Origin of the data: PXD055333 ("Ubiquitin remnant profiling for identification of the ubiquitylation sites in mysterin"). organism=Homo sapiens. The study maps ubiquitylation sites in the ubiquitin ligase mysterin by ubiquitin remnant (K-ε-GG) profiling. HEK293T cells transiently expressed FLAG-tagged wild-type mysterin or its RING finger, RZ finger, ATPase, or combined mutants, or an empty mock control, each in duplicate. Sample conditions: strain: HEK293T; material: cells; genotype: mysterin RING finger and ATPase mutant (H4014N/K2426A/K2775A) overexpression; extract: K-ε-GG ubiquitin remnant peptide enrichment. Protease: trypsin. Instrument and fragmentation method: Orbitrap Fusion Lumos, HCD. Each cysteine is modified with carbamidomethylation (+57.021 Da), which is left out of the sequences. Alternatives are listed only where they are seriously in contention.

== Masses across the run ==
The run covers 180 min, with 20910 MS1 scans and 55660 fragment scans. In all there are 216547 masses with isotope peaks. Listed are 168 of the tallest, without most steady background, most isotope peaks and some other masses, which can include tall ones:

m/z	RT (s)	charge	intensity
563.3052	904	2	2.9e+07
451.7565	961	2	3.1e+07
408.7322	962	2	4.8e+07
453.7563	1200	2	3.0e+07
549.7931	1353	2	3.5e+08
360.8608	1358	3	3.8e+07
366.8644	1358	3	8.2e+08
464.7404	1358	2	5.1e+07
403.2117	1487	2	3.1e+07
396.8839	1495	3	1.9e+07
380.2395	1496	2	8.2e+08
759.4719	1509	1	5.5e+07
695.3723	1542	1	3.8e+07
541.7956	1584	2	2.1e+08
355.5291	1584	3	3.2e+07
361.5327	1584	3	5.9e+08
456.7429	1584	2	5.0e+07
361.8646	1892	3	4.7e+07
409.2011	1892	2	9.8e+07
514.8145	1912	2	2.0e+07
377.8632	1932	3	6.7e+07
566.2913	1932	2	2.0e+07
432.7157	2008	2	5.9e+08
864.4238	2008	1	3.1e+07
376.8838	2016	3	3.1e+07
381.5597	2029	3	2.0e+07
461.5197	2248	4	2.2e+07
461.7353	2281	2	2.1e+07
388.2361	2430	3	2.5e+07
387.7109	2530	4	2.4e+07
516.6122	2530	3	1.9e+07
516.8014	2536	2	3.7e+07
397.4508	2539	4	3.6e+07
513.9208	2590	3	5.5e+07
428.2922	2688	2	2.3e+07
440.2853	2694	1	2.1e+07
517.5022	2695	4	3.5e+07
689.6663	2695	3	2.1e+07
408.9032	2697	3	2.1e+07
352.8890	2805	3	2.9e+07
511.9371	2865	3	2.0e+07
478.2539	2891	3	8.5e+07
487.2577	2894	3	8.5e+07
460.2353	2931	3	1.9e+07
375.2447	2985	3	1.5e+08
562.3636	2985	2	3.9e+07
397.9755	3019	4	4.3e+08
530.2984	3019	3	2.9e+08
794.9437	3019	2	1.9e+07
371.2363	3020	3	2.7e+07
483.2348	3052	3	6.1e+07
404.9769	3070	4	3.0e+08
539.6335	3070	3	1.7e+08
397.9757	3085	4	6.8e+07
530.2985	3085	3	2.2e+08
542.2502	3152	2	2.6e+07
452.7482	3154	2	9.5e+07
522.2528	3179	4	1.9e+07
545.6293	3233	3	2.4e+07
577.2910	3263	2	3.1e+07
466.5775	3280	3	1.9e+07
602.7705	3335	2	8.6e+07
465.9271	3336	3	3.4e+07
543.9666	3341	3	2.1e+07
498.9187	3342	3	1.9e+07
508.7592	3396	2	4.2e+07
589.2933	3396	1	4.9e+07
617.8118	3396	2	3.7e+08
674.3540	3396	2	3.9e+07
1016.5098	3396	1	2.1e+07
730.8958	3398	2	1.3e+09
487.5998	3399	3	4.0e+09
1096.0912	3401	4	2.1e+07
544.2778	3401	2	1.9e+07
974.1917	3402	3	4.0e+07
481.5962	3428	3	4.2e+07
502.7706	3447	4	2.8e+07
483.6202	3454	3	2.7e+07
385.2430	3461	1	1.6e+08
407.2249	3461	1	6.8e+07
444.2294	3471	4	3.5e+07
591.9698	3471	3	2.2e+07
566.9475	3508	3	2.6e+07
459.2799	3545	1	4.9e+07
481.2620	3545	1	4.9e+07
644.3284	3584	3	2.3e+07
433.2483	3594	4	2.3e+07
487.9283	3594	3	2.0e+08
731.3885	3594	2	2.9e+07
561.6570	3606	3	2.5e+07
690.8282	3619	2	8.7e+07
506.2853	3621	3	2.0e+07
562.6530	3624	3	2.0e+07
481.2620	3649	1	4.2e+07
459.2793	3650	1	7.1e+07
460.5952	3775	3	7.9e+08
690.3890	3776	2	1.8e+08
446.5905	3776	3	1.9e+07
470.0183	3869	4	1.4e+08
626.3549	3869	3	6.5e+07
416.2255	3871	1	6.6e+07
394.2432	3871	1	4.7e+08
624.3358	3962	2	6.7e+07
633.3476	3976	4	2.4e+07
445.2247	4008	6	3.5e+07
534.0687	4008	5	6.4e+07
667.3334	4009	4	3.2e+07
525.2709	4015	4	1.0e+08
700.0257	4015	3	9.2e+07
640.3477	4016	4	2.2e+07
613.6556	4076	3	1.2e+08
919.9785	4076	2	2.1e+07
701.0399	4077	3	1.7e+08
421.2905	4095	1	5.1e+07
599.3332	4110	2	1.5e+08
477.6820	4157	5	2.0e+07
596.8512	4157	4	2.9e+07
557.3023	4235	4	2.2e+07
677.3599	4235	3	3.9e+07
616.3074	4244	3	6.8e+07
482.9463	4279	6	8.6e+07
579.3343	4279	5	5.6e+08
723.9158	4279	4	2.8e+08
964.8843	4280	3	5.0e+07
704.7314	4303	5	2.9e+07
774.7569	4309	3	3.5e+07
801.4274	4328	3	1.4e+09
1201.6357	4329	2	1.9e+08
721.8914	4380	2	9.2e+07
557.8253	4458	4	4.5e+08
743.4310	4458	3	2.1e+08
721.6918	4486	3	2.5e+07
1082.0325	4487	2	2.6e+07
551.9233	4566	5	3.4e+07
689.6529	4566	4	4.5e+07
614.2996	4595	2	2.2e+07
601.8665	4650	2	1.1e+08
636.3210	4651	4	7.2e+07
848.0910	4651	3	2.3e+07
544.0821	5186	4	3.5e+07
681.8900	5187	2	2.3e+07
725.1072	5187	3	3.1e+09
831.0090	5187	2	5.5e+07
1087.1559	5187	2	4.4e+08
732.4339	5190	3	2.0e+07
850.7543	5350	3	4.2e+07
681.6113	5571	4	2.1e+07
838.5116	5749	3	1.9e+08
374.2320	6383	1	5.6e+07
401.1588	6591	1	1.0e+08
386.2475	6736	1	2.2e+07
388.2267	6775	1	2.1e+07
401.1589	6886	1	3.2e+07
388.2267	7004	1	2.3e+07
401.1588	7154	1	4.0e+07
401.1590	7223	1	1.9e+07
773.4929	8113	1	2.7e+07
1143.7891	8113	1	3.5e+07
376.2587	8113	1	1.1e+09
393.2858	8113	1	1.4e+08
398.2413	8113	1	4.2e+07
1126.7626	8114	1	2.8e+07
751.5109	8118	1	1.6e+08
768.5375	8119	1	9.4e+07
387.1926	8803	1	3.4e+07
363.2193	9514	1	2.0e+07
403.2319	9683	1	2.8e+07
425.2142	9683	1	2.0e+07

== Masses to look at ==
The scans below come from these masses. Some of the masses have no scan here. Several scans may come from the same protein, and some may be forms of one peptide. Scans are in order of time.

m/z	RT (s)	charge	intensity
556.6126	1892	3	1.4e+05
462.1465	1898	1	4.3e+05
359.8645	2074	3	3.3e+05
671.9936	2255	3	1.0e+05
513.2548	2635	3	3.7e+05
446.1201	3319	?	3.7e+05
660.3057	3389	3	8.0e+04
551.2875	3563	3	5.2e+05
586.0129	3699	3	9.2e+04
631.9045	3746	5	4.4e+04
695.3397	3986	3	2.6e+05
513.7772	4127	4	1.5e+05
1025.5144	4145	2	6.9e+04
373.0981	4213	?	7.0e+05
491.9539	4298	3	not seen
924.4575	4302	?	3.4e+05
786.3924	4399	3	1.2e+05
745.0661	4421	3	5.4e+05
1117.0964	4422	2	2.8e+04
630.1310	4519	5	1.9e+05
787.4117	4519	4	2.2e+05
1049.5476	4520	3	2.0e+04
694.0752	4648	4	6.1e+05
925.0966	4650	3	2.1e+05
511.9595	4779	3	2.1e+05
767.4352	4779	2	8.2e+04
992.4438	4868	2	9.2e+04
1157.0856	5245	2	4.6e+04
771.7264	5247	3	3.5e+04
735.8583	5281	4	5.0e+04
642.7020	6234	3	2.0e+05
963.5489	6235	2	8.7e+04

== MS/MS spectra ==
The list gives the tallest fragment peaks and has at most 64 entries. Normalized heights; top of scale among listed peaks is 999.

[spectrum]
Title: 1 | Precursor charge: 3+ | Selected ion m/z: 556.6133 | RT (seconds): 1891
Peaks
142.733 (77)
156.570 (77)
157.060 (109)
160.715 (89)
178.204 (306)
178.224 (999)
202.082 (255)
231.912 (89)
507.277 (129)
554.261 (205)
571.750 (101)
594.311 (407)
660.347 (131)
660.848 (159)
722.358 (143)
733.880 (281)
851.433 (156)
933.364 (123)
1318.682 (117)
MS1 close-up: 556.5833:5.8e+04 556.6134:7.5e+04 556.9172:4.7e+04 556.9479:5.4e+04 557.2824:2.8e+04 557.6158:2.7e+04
ID: SNFVLHNKSHNEK(gg)
Confidence: low
Close rivals: SNFVLHNK(gg)SHNEK (low)
The site of the modification is ambiguous.
What each peak is (top candidate):
* 202.082 = b2
* 554.261 = y8^2
* 660.347 = y10^2
* 660.848 = y10^2 iso1
* 733.880 = y11^2

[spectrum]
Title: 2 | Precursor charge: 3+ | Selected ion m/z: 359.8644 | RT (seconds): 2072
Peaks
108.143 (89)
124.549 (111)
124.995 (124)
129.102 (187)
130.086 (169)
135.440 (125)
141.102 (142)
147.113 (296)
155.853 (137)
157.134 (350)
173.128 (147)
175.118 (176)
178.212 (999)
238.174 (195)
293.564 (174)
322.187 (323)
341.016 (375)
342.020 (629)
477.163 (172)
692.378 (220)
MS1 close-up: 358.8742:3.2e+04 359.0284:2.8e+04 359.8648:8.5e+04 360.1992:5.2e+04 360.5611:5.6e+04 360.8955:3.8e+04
ID: no peptide assigned

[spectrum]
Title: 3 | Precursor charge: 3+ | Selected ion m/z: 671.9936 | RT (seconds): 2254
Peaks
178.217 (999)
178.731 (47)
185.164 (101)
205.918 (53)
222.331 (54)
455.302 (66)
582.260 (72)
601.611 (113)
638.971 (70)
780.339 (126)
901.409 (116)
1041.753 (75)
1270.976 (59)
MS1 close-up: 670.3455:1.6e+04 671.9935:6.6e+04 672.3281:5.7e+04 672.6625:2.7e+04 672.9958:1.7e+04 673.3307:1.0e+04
ID: VLK(gg)GNTAEGCVHETQEK
Confidence: low
What each peak is:
* 185.164 = a2
* 455.302 = b3
* 638.971 = y16^3
* 780.339 = y14^2
* 901.409 = y15^2

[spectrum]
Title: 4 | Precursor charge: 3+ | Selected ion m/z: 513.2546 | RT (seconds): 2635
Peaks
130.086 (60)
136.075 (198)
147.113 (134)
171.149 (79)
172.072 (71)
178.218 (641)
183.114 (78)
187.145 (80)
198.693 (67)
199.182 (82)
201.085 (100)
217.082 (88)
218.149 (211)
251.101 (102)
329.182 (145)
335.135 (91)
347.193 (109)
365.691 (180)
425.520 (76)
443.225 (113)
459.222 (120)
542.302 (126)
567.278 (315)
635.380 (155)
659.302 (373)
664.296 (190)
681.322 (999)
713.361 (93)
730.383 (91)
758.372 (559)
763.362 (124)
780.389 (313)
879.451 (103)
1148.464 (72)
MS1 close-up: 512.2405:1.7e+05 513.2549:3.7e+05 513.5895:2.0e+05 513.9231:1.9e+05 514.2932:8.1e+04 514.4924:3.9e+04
ID: TDK(gg)AEVVNGYEAK
Confidence: high
What each peak is:
* 130.086 = y1-17
* 136.075 = imm. Y
* 147.113 = y1
* 172.072 = internal-NG
* 201.085 = internal-AE
* 217.082 = b2
* 218.149 = y2
* 329.182 = y3-18
* 335.135 = internal-NGY
* 347.193 = y3
* 443.225 = internal-K(gg)AE
* 459.222 = b3
* 567.278 = y5
* 659.302 = b5
* 664.296 = y6-17
* 681.322 = y6
* 758.372 = b6
* 763.362 = y7-17
* 780.389 = y7
* 879.451 = y8

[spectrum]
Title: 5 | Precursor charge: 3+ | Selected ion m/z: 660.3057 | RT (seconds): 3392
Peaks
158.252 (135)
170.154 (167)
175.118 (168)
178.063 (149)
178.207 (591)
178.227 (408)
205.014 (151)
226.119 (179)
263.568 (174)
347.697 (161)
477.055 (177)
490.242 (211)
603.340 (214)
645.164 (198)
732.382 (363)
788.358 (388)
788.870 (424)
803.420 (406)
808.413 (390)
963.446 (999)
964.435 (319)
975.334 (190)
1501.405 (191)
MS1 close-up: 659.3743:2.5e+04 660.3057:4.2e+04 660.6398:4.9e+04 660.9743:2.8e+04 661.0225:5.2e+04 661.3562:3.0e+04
ID: QFQPQCQVCAEWK(gg)R
Confidence: fairly high
What each peak is:
* 175.118 = y1
* 603.340 = y3
* 732.382 = y4
* 788.358 = y11^2
* 803.420 = y5
* 963.446 = y6

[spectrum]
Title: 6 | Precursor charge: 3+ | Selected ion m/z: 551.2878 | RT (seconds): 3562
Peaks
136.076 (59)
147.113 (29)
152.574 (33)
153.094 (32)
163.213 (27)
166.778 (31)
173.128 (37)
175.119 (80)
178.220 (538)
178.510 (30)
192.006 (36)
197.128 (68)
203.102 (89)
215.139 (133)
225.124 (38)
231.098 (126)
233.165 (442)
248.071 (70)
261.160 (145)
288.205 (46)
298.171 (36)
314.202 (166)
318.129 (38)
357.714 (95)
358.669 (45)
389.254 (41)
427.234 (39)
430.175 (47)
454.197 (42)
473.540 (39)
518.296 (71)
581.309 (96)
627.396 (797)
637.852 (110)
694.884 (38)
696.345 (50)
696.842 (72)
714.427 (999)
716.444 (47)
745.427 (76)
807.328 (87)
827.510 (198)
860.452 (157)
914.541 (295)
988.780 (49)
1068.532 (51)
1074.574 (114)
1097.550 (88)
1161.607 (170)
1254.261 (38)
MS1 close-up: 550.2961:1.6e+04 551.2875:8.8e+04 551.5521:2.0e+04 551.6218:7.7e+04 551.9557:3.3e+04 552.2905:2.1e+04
ID: LFTESCSISPK(gg)LR
Confidence: high
What each peak is:
* 175.119 = y1
* 203.102 = internal-TE-28
* 231.098 = internal-TE
* 233.165 = a2
* 248.071 = internal-SC
* 261.160 = b2
* 288.205 = y2
* 314.202 = y4^2
* 318.129 = internal-TES
* 357.714 = y5^2
* 427.234 = internal-SPK(gg)
* 581.309 = y9^2
* 627.396 = y4
* 696.345 = y11^2
* 696.842 = y11^2 iso1
* 714.427 = y5
* 807.328 = b7-18
* 827.510 = y6
* 914.541 = y7
* 1074.574 = y8
* 1161.607 = y9

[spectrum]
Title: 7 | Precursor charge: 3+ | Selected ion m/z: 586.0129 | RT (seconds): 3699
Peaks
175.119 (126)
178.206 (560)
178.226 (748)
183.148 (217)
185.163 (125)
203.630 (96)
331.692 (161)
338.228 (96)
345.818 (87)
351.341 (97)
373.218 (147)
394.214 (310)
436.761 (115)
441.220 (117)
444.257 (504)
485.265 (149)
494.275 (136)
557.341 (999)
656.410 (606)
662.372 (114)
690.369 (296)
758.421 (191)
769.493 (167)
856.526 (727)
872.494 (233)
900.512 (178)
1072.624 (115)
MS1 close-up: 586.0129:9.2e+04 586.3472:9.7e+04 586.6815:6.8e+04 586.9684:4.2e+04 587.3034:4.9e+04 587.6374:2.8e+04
ID: RK(gg)QYPISLVLAPTR
Confidence: high
What each peak is:
* 175.119 = y1
* 373.218 = y3
* 394.214 = b5^2
* 444.257 = y4
* 485.265 = b7-18^2
* 494.275 = b7^2
* 557.341 = y5
* 656.410 = y6
* 662.372 = a4
* 690.369 = b4
* 769.493 = y7
* 856.526 = y8
* 900.512 = b6

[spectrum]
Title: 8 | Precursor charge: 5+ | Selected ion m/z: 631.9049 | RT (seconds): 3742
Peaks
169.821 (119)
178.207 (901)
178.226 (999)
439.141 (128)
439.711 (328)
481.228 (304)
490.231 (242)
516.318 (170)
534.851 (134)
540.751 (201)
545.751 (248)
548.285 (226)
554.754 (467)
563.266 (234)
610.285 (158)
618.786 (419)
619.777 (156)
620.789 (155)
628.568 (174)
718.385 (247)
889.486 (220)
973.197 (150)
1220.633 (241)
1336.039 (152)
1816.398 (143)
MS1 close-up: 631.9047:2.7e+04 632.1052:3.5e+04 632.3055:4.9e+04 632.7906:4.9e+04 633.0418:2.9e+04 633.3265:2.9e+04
ID: RPVHGESDTEQLQDDDIETTK(gg)VEMLR
Confidence: fairly high
What each peak is:
* 439.711 = b8^2
* 481.228 = b9-18^2
* 490.231 = b9^2
* 545.751 = b10-18^2
* 548.285 = y4
* 554.754 = b10^2
* 618.786 = b11^2
* 889.486 = y6
* 1220.633 = y9

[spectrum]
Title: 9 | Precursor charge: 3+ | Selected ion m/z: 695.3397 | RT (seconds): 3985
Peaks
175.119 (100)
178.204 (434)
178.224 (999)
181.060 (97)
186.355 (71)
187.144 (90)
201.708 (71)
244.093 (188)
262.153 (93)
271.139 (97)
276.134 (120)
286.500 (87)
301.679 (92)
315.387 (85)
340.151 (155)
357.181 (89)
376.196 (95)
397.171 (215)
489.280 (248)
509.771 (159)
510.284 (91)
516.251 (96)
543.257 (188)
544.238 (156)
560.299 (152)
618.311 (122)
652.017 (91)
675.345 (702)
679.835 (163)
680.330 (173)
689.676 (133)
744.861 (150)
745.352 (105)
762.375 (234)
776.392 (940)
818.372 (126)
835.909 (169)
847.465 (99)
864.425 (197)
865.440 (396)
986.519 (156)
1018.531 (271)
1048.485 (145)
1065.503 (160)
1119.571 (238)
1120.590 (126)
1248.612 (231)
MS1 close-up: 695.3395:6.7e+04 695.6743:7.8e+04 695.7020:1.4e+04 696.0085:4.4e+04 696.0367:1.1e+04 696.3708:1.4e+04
ID: QDLGFFQETK(gg)TGELNSR
Confidence: high
What each peak is:
* 175.119 = y1
* 244.093 = b2
* 262.153 = y2
* 276.134 = internal-FQ
* 340.151 = b3-17
* 357.181 = b3
* 376.196 = y3
* 397.171 = b4-17
* 489.280 = y4
* 509.771 = y8^2
* 543.257 = b5-18
* 544.238 = b5-17
* 560.299 = y9^2
* 618.311 = y5
* 675.345 = y6
* 679.835 = y11-18^2
* 680.330 = y11-17^2
* 689.676 = p-17^3
* 762.375 = y12^2
* 776.392 = y7
* 818.372 = b7-18
* 835.909 = y13^2
* 864.425 = y14^2
* 1018.531 = y8
* 1048.485 = b9-18
* 1119.571 = y9
* 1248.612 = y10

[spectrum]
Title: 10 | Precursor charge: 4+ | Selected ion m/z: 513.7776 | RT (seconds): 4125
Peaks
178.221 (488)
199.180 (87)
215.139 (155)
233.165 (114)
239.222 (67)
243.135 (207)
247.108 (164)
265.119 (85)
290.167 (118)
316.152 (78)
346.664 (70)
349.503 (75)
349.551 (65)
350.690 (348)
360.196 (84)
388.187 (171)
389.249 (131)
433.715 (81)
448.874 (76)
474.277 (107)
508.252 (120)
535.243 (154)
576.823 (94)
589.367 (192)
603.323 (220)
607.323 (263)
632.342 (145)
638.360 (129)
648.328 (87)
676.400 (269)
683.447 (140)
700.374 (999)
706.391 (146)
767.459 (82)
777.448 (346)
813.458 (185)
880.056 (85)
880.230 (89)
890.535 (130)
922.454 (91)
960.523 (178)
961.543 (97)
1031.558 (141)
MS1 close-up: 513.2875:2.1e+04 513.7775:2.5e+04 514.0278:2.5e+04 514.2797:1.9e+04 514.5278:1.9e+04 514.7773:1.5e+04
ID: EAHGIVVTDVAFLPEK(gg)GR
Confidence: high
What each peak is:
* 316.152 = internal-VTD
* 350.690 = y5^2
* 474.277 = y3
* 508.252 = b5
* 603.323 = y4
* 607.323 = b6
* 700.374 = y5
* 706.391 = b7
* 813.458 = y6
* 922.454 = b9
* 960.523 = y7
* 1031.558 = y8

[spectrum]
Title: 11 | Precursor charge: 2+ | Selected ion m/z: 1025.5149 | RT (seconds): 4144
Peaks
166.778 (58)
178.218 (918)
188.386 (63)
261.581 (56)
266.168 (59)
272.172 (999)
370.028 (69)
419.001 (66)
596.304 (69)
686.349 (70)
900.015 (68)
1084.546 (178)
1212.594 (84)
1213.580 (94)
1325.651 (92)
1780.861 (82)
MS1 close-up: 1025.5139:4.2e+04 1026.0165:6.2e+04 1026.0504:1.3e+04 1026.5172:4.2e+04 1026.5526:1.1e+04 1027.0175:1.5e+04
ID: (pyro)-QLEK(gg)ELQGQNVEAVDPR
Confidence: fairly high
What each peak is:
* 272.172 = y2
* 596.304 = b4
* 686.349 = y6
* 1084.546 = y10
* 1212.594 = y11

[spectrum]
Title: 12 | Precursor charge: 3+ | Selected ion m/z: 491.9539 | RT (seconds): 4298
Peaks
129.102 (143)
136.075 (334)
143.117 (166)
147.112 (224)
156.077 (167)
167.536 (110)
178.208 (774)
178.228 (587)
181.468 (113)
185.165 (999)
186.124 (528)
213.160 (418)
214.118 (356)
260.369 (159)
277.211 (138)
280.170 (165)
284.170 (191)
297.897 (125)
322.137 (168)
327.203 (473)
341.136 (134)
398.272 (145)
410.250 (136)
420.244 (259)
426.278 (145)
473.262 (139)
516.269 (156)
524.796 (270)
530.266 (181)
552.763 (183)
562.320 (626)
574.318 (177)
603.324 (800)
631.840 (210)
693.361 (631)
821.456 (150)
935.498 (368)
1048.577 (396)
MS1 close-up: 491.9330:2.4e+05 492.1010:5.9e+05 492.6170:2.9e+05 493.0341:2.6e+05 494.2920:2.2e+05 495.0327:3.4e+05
ID: LVNVLK(gg)MAASSVK
Confidence: high
What each peak is:
* 129.102 = y1-18
* 147.112 = y1
* 185.165 = a2
* 186.124 = internal-VN-28
* 213.160 = b2
* 214.118 = internal-VN
* 327.203 = b3
* 420.244 = y4
* 426.278 = b4
* 524.796 = y9^2
* 562.320 = y6
* 693.361 = y7
* 935.498 = y8
* 1048.577 = y9

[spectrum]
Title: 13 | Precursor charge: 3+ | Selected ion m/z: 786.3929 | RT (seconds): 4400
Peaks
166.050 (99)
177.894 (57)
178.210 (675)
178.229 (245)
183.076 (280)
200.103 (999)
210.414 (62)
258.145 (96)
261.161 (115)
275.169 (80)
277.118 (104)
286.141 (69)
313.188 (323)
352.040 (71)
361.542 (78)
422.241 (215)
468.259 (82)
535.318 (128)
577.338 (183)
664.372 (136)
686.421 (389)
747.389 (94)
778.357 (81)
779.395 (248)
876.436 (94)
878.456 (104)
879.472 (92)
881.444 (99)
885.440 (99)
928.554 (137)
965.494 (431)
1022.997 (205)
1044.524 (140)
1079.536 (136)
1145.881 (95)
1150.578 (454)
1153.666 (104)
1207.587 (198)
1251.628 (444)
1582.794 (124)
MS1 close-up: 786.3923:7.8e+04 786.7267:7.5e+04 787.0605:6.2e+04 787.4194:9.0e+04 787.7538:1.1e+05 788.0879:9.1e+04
ID: AQLFETSSK(gg)TGQSVDELFQK
Confidence: high
What each peak is:
* 183.076 = b2-17
* 200.103 = b2
* 258.145 = y2-17
* 261.161 = internal-LF
* 275.169 = y2
* 277.118 = internal-FE
* 313.188 = b3
* 422.241 = y3
* 535.318 = y4
* 664.372 = y5
* 747.389 = y12^2
* 779.395 = y6
* 876.436 = y15-17^2
* 878.456 = y7
* 965.494 = y8
* 1022.997 = y17^2
* 1079.536 = y18^2
* 1150.578 = y10
* 1207.587 = b10
* 1251.628 = y11

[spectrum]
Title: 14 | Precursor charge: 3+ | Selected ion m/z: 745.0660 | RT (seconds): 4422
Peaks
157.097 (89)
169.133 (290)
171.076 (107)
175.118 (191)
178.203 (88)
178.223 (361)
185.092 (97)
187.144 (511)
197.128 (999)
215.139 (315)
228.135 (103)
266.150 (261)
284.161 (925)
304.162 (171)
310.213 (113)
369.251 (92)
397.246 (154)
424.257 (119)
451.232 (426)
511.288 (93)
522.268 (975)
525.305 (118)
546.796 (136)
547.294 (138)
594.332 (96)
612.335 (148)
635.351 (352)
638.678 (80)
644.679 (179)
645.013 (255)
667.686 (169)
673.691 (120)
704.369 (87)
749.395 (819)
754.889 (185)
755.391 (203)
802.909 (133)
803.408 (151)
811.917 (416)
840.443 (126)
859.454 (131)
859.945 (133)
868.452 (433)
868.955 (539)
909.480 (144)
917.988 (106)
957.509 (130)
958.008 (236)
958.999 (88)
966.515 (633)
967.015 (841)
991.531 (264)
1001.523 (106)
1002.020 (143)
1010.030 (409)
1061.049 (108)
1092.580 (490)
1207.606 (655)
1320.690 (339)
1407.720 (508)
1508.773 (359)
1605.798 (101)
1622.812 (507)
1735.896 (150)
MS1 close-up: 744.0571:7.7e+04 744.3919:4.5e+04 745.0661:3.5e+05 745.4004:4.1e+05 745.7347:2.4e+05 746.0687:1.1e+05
ID: LTSPVINTSLDTK(gg)NIAFER
Confidence: high
What each peak is:
* 157.097 = internal-SP-28
* 175.118 = y1
* 185.092 = internal-SP
* 187.144 = a2
* 197.128 = b2-18
* 215.139 = b2
* 228.135 = internal-IN
* 284.161 = b3-18
* 304.162 = y2
* 310.213 = internal-PVI
* 397.246 = internal-SPVI
* 424.257 = internal-PVIN
* 451.232 = y3
* 522.268 = y4
* 525.305 = internal-PVINT
* 546.796 = y8^2
* 547.294 = y8^2 iso1
* 612.335 = internal-PVINTS
* 635.351 = y5
* 644.679 = y16^3
* 645.013 = y16^3 iso1
* 673.691 = y17^3
* 704.369 = y11^2
* 749.395 = y6
* 754.889 = y12^2
* 755.391 = y12^2 iso1
* 802.909 = y13-18^2
* 803.408 = y13-18^2 iso1
* 811.917 = y13^2
* 859.454 = y14-18^2
* 859.945 = y14-17^2
* 868.452 = y14^2
* 868.955 = y14^2 iso1
* 909.480 = y15-17^2
* 917.988 = y15^2
* 957.509 = y16-18^2
* 958.008 = y16-17^2
* 966.515 = y16^2
* 967.015 = y16^2 iso1
* 991.531 = y7
* 1001.523 = y17-17^2
* 1002.020 = y17-17^2 iso1
* 1010.030 = y17^2
* 1092.580 = y8
* 1207.606 = y9
* 1320.690 = y10
* 1407.720 = y11
* 1508.773 = y12
* 1605.798 = y13-17
* 1622.812 = y13
* 1735.896 = y14

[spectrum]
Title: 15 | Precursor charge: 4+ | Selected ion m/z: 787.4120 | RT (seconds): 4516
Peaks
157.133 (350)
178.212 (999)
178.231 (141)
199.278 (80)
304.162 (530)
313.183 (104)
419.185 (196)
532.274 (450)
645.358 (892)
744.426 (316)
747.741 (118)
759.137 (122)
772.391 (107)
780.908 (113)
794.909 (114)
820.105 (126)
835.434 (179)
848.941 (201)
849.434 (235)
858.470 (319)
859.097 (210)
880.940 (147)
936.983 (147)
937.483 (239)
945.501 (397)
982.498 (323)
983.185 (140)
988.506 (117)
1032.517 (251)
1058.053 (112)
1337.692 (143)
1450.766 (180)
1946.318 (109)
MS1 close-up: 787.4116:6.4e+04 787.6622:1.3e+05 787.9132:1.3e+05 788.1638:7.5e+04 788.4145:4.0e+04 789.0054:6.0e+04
ID: AIQFLHQDSPSLIHGDIK(gg)SSNVLLDER
Confidence: fairly high
What each peak is:
* 157.133 = a2
* 304.162 = y2
* 313.183 = b3
* 419.185 = y3
* 532.274 = y4
* 645.358 = y5
* 744.426 = y6
* 848.941 = y14^2
* 858.470 = y7
* 936.983 = b17^2
* 937.483 = b17^2 iso1
* 945.501 = y8
* 1058.053 = b18^2
* 1337.692 = b12
* 1450.766 = b13

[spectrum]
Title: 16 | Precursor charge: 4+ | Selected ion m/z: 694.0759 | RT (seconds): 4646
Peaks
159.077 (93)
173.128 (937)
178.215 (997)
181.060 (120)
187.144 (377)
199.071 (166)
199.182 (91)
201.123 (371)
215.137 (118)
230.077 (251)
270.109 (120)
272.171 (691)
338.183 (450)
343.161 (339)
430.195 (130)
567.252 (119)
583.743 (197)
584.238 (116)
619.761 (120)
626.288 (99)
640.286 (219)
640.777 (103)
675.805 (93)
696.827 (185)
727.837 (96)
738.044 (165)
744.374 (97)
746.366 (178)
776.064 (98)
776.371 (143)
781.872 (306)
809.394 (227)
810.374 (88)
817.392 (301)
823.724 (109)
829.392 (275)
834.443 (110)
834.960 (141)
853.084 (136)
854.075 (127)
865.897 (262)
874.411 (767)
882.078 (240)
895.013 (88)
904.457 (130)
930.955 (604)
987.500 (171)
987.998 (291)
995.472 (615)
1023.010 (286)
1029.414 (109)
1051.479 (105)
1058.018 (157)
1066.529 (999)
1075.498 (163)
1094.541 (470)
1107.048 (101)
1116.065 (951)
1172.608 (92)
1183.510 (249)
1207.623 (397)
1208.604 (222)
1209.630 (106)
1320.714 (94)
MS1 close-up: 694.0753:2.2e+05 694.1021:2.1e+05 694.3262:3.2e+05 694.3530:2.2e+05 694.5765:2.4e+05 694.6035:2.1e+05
ID: (ac)-SSACDAGDHYPLHLLVWK(gg)NDYR
Confidence: high
What each peak is:
* 199.071 = b2-18
* 270.109 = b3-18
* 338.183 = y2
* 567.252 = y4
* 776.064 = y18^3
* 809.394 = y5
* 829.392 = y19^3
* 834.443 = y12^2
* 853.084 = y20^3
* 882.078 = y21^3
* 995.472 = y6
* 1094.541 = y7
* 1207.623 = y8
* 1320.714 = y9

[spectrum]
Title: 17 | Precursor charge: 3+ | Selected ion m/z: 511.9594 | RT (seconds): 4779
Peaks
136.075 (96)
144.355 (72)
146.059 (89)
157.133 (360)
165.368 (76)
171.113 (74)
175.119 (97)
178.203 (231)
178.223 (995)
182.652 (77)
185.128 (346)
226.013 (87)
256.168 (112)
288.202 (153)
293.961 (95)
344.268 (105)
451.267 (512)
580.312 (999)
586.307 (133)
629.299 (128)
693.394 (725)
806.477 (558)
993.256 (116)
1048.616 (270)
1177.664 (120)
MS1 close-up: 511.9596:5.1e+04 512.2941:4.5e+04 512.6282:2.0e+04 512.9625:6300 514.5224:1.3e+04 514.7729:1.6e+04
ID: LAATEK(gg)LLEYLR
Confidence: high
What each peak is:
* 136.075 = imm. Y
* 157.133 = a2
* 175.119 = y1
* 185.128 = b2
* 256.168 = b3
* 288.202 = y2
* 451.267 = y3
* 580.312 = y4
* 693.394 = y5
* 806.477 = y6
* 1048.616 = y7
* 1177.664 = y8

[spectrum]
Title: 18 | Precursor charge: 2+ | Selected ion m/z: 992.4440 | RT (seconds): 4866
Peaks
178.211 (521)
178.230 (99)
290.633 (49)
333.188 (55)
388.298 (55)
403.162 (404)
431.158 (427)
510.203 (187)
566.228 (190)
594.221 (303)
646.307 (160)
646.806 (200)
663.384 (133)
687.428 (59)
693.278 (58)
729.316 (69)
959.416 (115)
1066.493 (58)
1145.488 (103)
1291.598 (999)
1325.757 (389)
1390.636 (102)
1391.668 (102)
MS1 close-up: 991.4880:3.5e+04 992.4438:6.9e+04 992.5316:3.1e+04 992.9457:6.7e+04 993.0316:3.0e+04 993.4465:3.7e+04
ID: (pyro)-QGDFYVPEMK(gg)ETEWK
Confidence: fairly high
What each peak is:
* 333.188 = y2
* 403.162 = a4
* 431.158 = b4
* 566.228 = a5
* 594.221 = b5
* 646.307 = y9^2
* 646.806 = y9^2 iso1
* 693.278 = b6
* 1291.598 = y9

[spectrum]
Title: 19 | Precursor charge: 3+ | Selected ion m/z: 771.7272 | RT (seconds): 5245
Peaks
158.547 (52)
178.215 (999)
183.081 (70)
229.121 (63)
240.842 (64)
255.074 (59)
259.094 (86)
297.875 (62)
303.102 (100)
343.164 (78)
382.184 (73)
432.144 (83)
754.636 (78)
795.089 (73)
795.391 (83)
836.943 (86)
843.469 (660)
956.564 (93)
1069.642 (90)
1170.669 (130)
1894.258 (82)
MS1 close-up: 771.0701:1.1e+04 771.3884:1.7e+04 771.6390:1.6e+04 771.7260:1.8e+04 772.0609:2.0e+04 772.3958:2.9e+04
ID: (ac)-MEELDGEPTVTLIPGVNSK(gg)K
Confidence: fairly high
What each peak is:
* 303.102 = b2
* 432.144 = b3
* 843.469 = y7
* 956.564 = y8
* 1069.642 = y9
* 1170.669 = y10

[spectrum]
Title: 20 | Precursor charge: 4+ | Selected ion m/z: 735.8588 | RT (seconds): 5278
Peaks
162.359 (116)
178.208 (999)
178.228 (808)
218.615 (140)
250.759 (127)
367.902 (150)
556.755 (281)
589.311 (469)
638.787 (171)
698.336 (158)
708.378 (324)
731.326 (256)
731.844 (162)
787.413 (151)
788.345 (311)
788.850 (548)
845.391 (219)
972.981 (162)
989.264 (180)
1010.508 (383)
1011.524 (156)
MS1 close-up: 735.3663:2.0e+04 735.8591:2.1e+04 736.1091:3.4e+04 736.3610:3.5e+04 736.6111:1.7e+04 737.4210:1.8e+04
ID: RVDFHDVQDYADNIK(gg)AQLFETSSK
Confidence: low
What each peak is:
* 556.755 = b9^2
* 698.336 = y6
* 731.326 = b12^2
* 788.345 = b13^2
* 788.850 = b13^2 iso1
* 1010.508 = y9

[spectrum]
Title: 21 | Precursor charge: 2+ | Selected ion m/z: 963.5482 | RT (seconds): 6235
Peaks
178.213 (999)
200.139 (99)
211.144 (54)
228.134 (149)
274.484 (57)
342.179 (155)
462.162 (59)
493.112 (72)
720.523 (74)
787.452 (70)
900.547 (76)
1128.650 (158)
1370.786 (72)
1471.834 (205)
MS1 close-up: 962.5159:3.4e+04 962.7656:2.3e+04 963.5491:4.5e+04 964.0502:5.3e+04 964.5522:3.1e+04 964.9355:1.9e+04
ID: NINITK(gg)DLLDLLVEAK
Confidence: fairly high
What each peak is:
* 200.139 = a2
* 228.134 = b2
* 342.179 = b3
* 787.452 = y7
* 900.547 = y8
* 1128.650 = y10
* 1370.786 = y11
* 1471.834 = y12

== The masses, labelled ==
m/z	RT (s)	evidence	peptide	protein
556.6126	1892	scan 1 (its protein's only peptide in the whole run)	SNFVLHNKSHNEK(gg) (site uncertain)	ZNF460 (rests on one peptide)
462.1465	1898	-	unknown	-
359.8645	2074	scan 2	unknown	-
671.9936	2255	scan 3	VLK(gg)GNTAEGCVHETQEK (uncertain)	MYBBP1A, if the peptide is right
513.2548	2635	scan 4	TDK(gg)AEVVNGYEAK	ANKRD13A
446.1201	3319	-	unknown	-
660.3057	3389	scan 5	QFQPQCQVCAEWK(gg)R	CXorf38
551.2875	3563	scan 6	LFTESCSISPK(gg)LR	TEX264
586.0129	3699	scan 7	RK(gg)QYPISLVLAPTR	DDX3X (or a close relative)
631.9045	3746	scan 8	RPVHGESDTEQLQDDDIETTK(gg)VEMLR	NUP85
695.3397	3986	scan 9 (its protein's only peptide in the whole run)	QDLGFFQETK(gg)TGELNSR	TAP2 (rests on one peptide)
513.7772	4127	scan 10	EAHGIVVTDVAFLPEK(gg)GR	PREB
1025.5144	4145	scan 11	(pyro)-QLEK(gg)ELQGQNVEAVDPR	ANKRD13A
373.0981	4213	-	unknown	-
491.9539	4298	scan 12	LVNVLK(gg)MAASSVK	MYBBP1A
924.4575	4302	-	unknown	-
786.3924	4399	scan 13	AQLFETSSK(gg)TGQSVDELFQK	RAB24
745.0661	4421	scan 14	LTSPVINTSLDTK(gg)NIAFER	ANKRD13A
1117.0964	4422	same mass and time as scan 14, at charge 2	LTSPVINTSLDTK(gg)NIAFER	ANKRD13A
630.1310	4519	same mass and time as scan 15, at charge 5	AIQFLHQDSPSLIHGDIK(gg)SSNVLLDER	IRAK1
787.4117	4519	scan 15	AIQFLHQDSPSLIHGDIK(gg)SSNVLLDER	IRAK1
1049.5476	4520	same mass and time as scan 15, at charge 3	AIQFLHQDSPSLIHGDIK(gg)SSNVLLDER	IRAK1
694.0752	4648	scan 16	(ac)-SSACDAGDHYPLHLLVWK(gg)NDYR	ANKRD13A
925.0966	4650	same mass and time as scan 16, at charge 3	(ac)-SSACDAGDHYPLHLLVWK(gg)NDYR	ANKRD13A
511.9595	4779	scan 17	LAATEK(gg)LLEYLR	MYBBP1A
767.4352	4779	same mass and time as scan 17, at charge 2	LAATEK(gg)LLEYLR	MYBBP1A
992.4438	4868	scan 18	(pyro)-QGDFYVPEMK(gg)ETEWK	TEX264
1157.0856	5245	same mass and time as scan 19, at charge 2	(ac)-MEELDGEPTVTLIPGVNSK(gg)K	NUP85
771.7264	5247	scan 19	(ac)-MEELDGEPTVTLIPGVNSK(gg)K	NUP85
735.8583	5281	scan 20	RVDFHDVQDYADNIK(gg)AQLFETSSK (uncertain)	RAB24, if the peptide is right
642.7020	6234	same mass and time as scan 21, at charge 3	NINITK(gg)DLLDLLVEAK	DDX3X
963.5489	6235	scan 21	NINITK(gg)DLLDLLVEAK	DDX3X

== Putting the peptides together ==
- Scans 4, 11, 14 and 16: 4 peptides of Ankyrin repeat domain-containing protein 13A (ANKRD13A, Q8IZ07). These scans cover residues 2-40, 227-245 and 255-267 of its 590 residues.
- Scans 6 and 18: 2 peptides of Testis-expressed protein 264 (TEX264, Q9Y6I9). These scans cover residues 63-75 and 187-201 of its 313 residues.
- Scans 7 and 21: 2 peptides of ATP-dependent RNA helicase DDX3X (DDX3X, O00571). These scans cover residues 263-276 and 549-564 of its 662 residues. 1 of the peptides could also come from a close relative.
- Scans 8 and 19: 2 peptides of Nuclear pore complex protein Nup85 (NUP85, Q9BW27). These scans cover residues 1-20 and 611-636 of its 656 residues.
- Scans 12 and 17: 2 peptides of Myb-binding protein 1A (MYBBP1A, Q9BQG0). These scans cover residues 51-62 and 247-259 of its 1328 residues. Scan 3 may belong here too.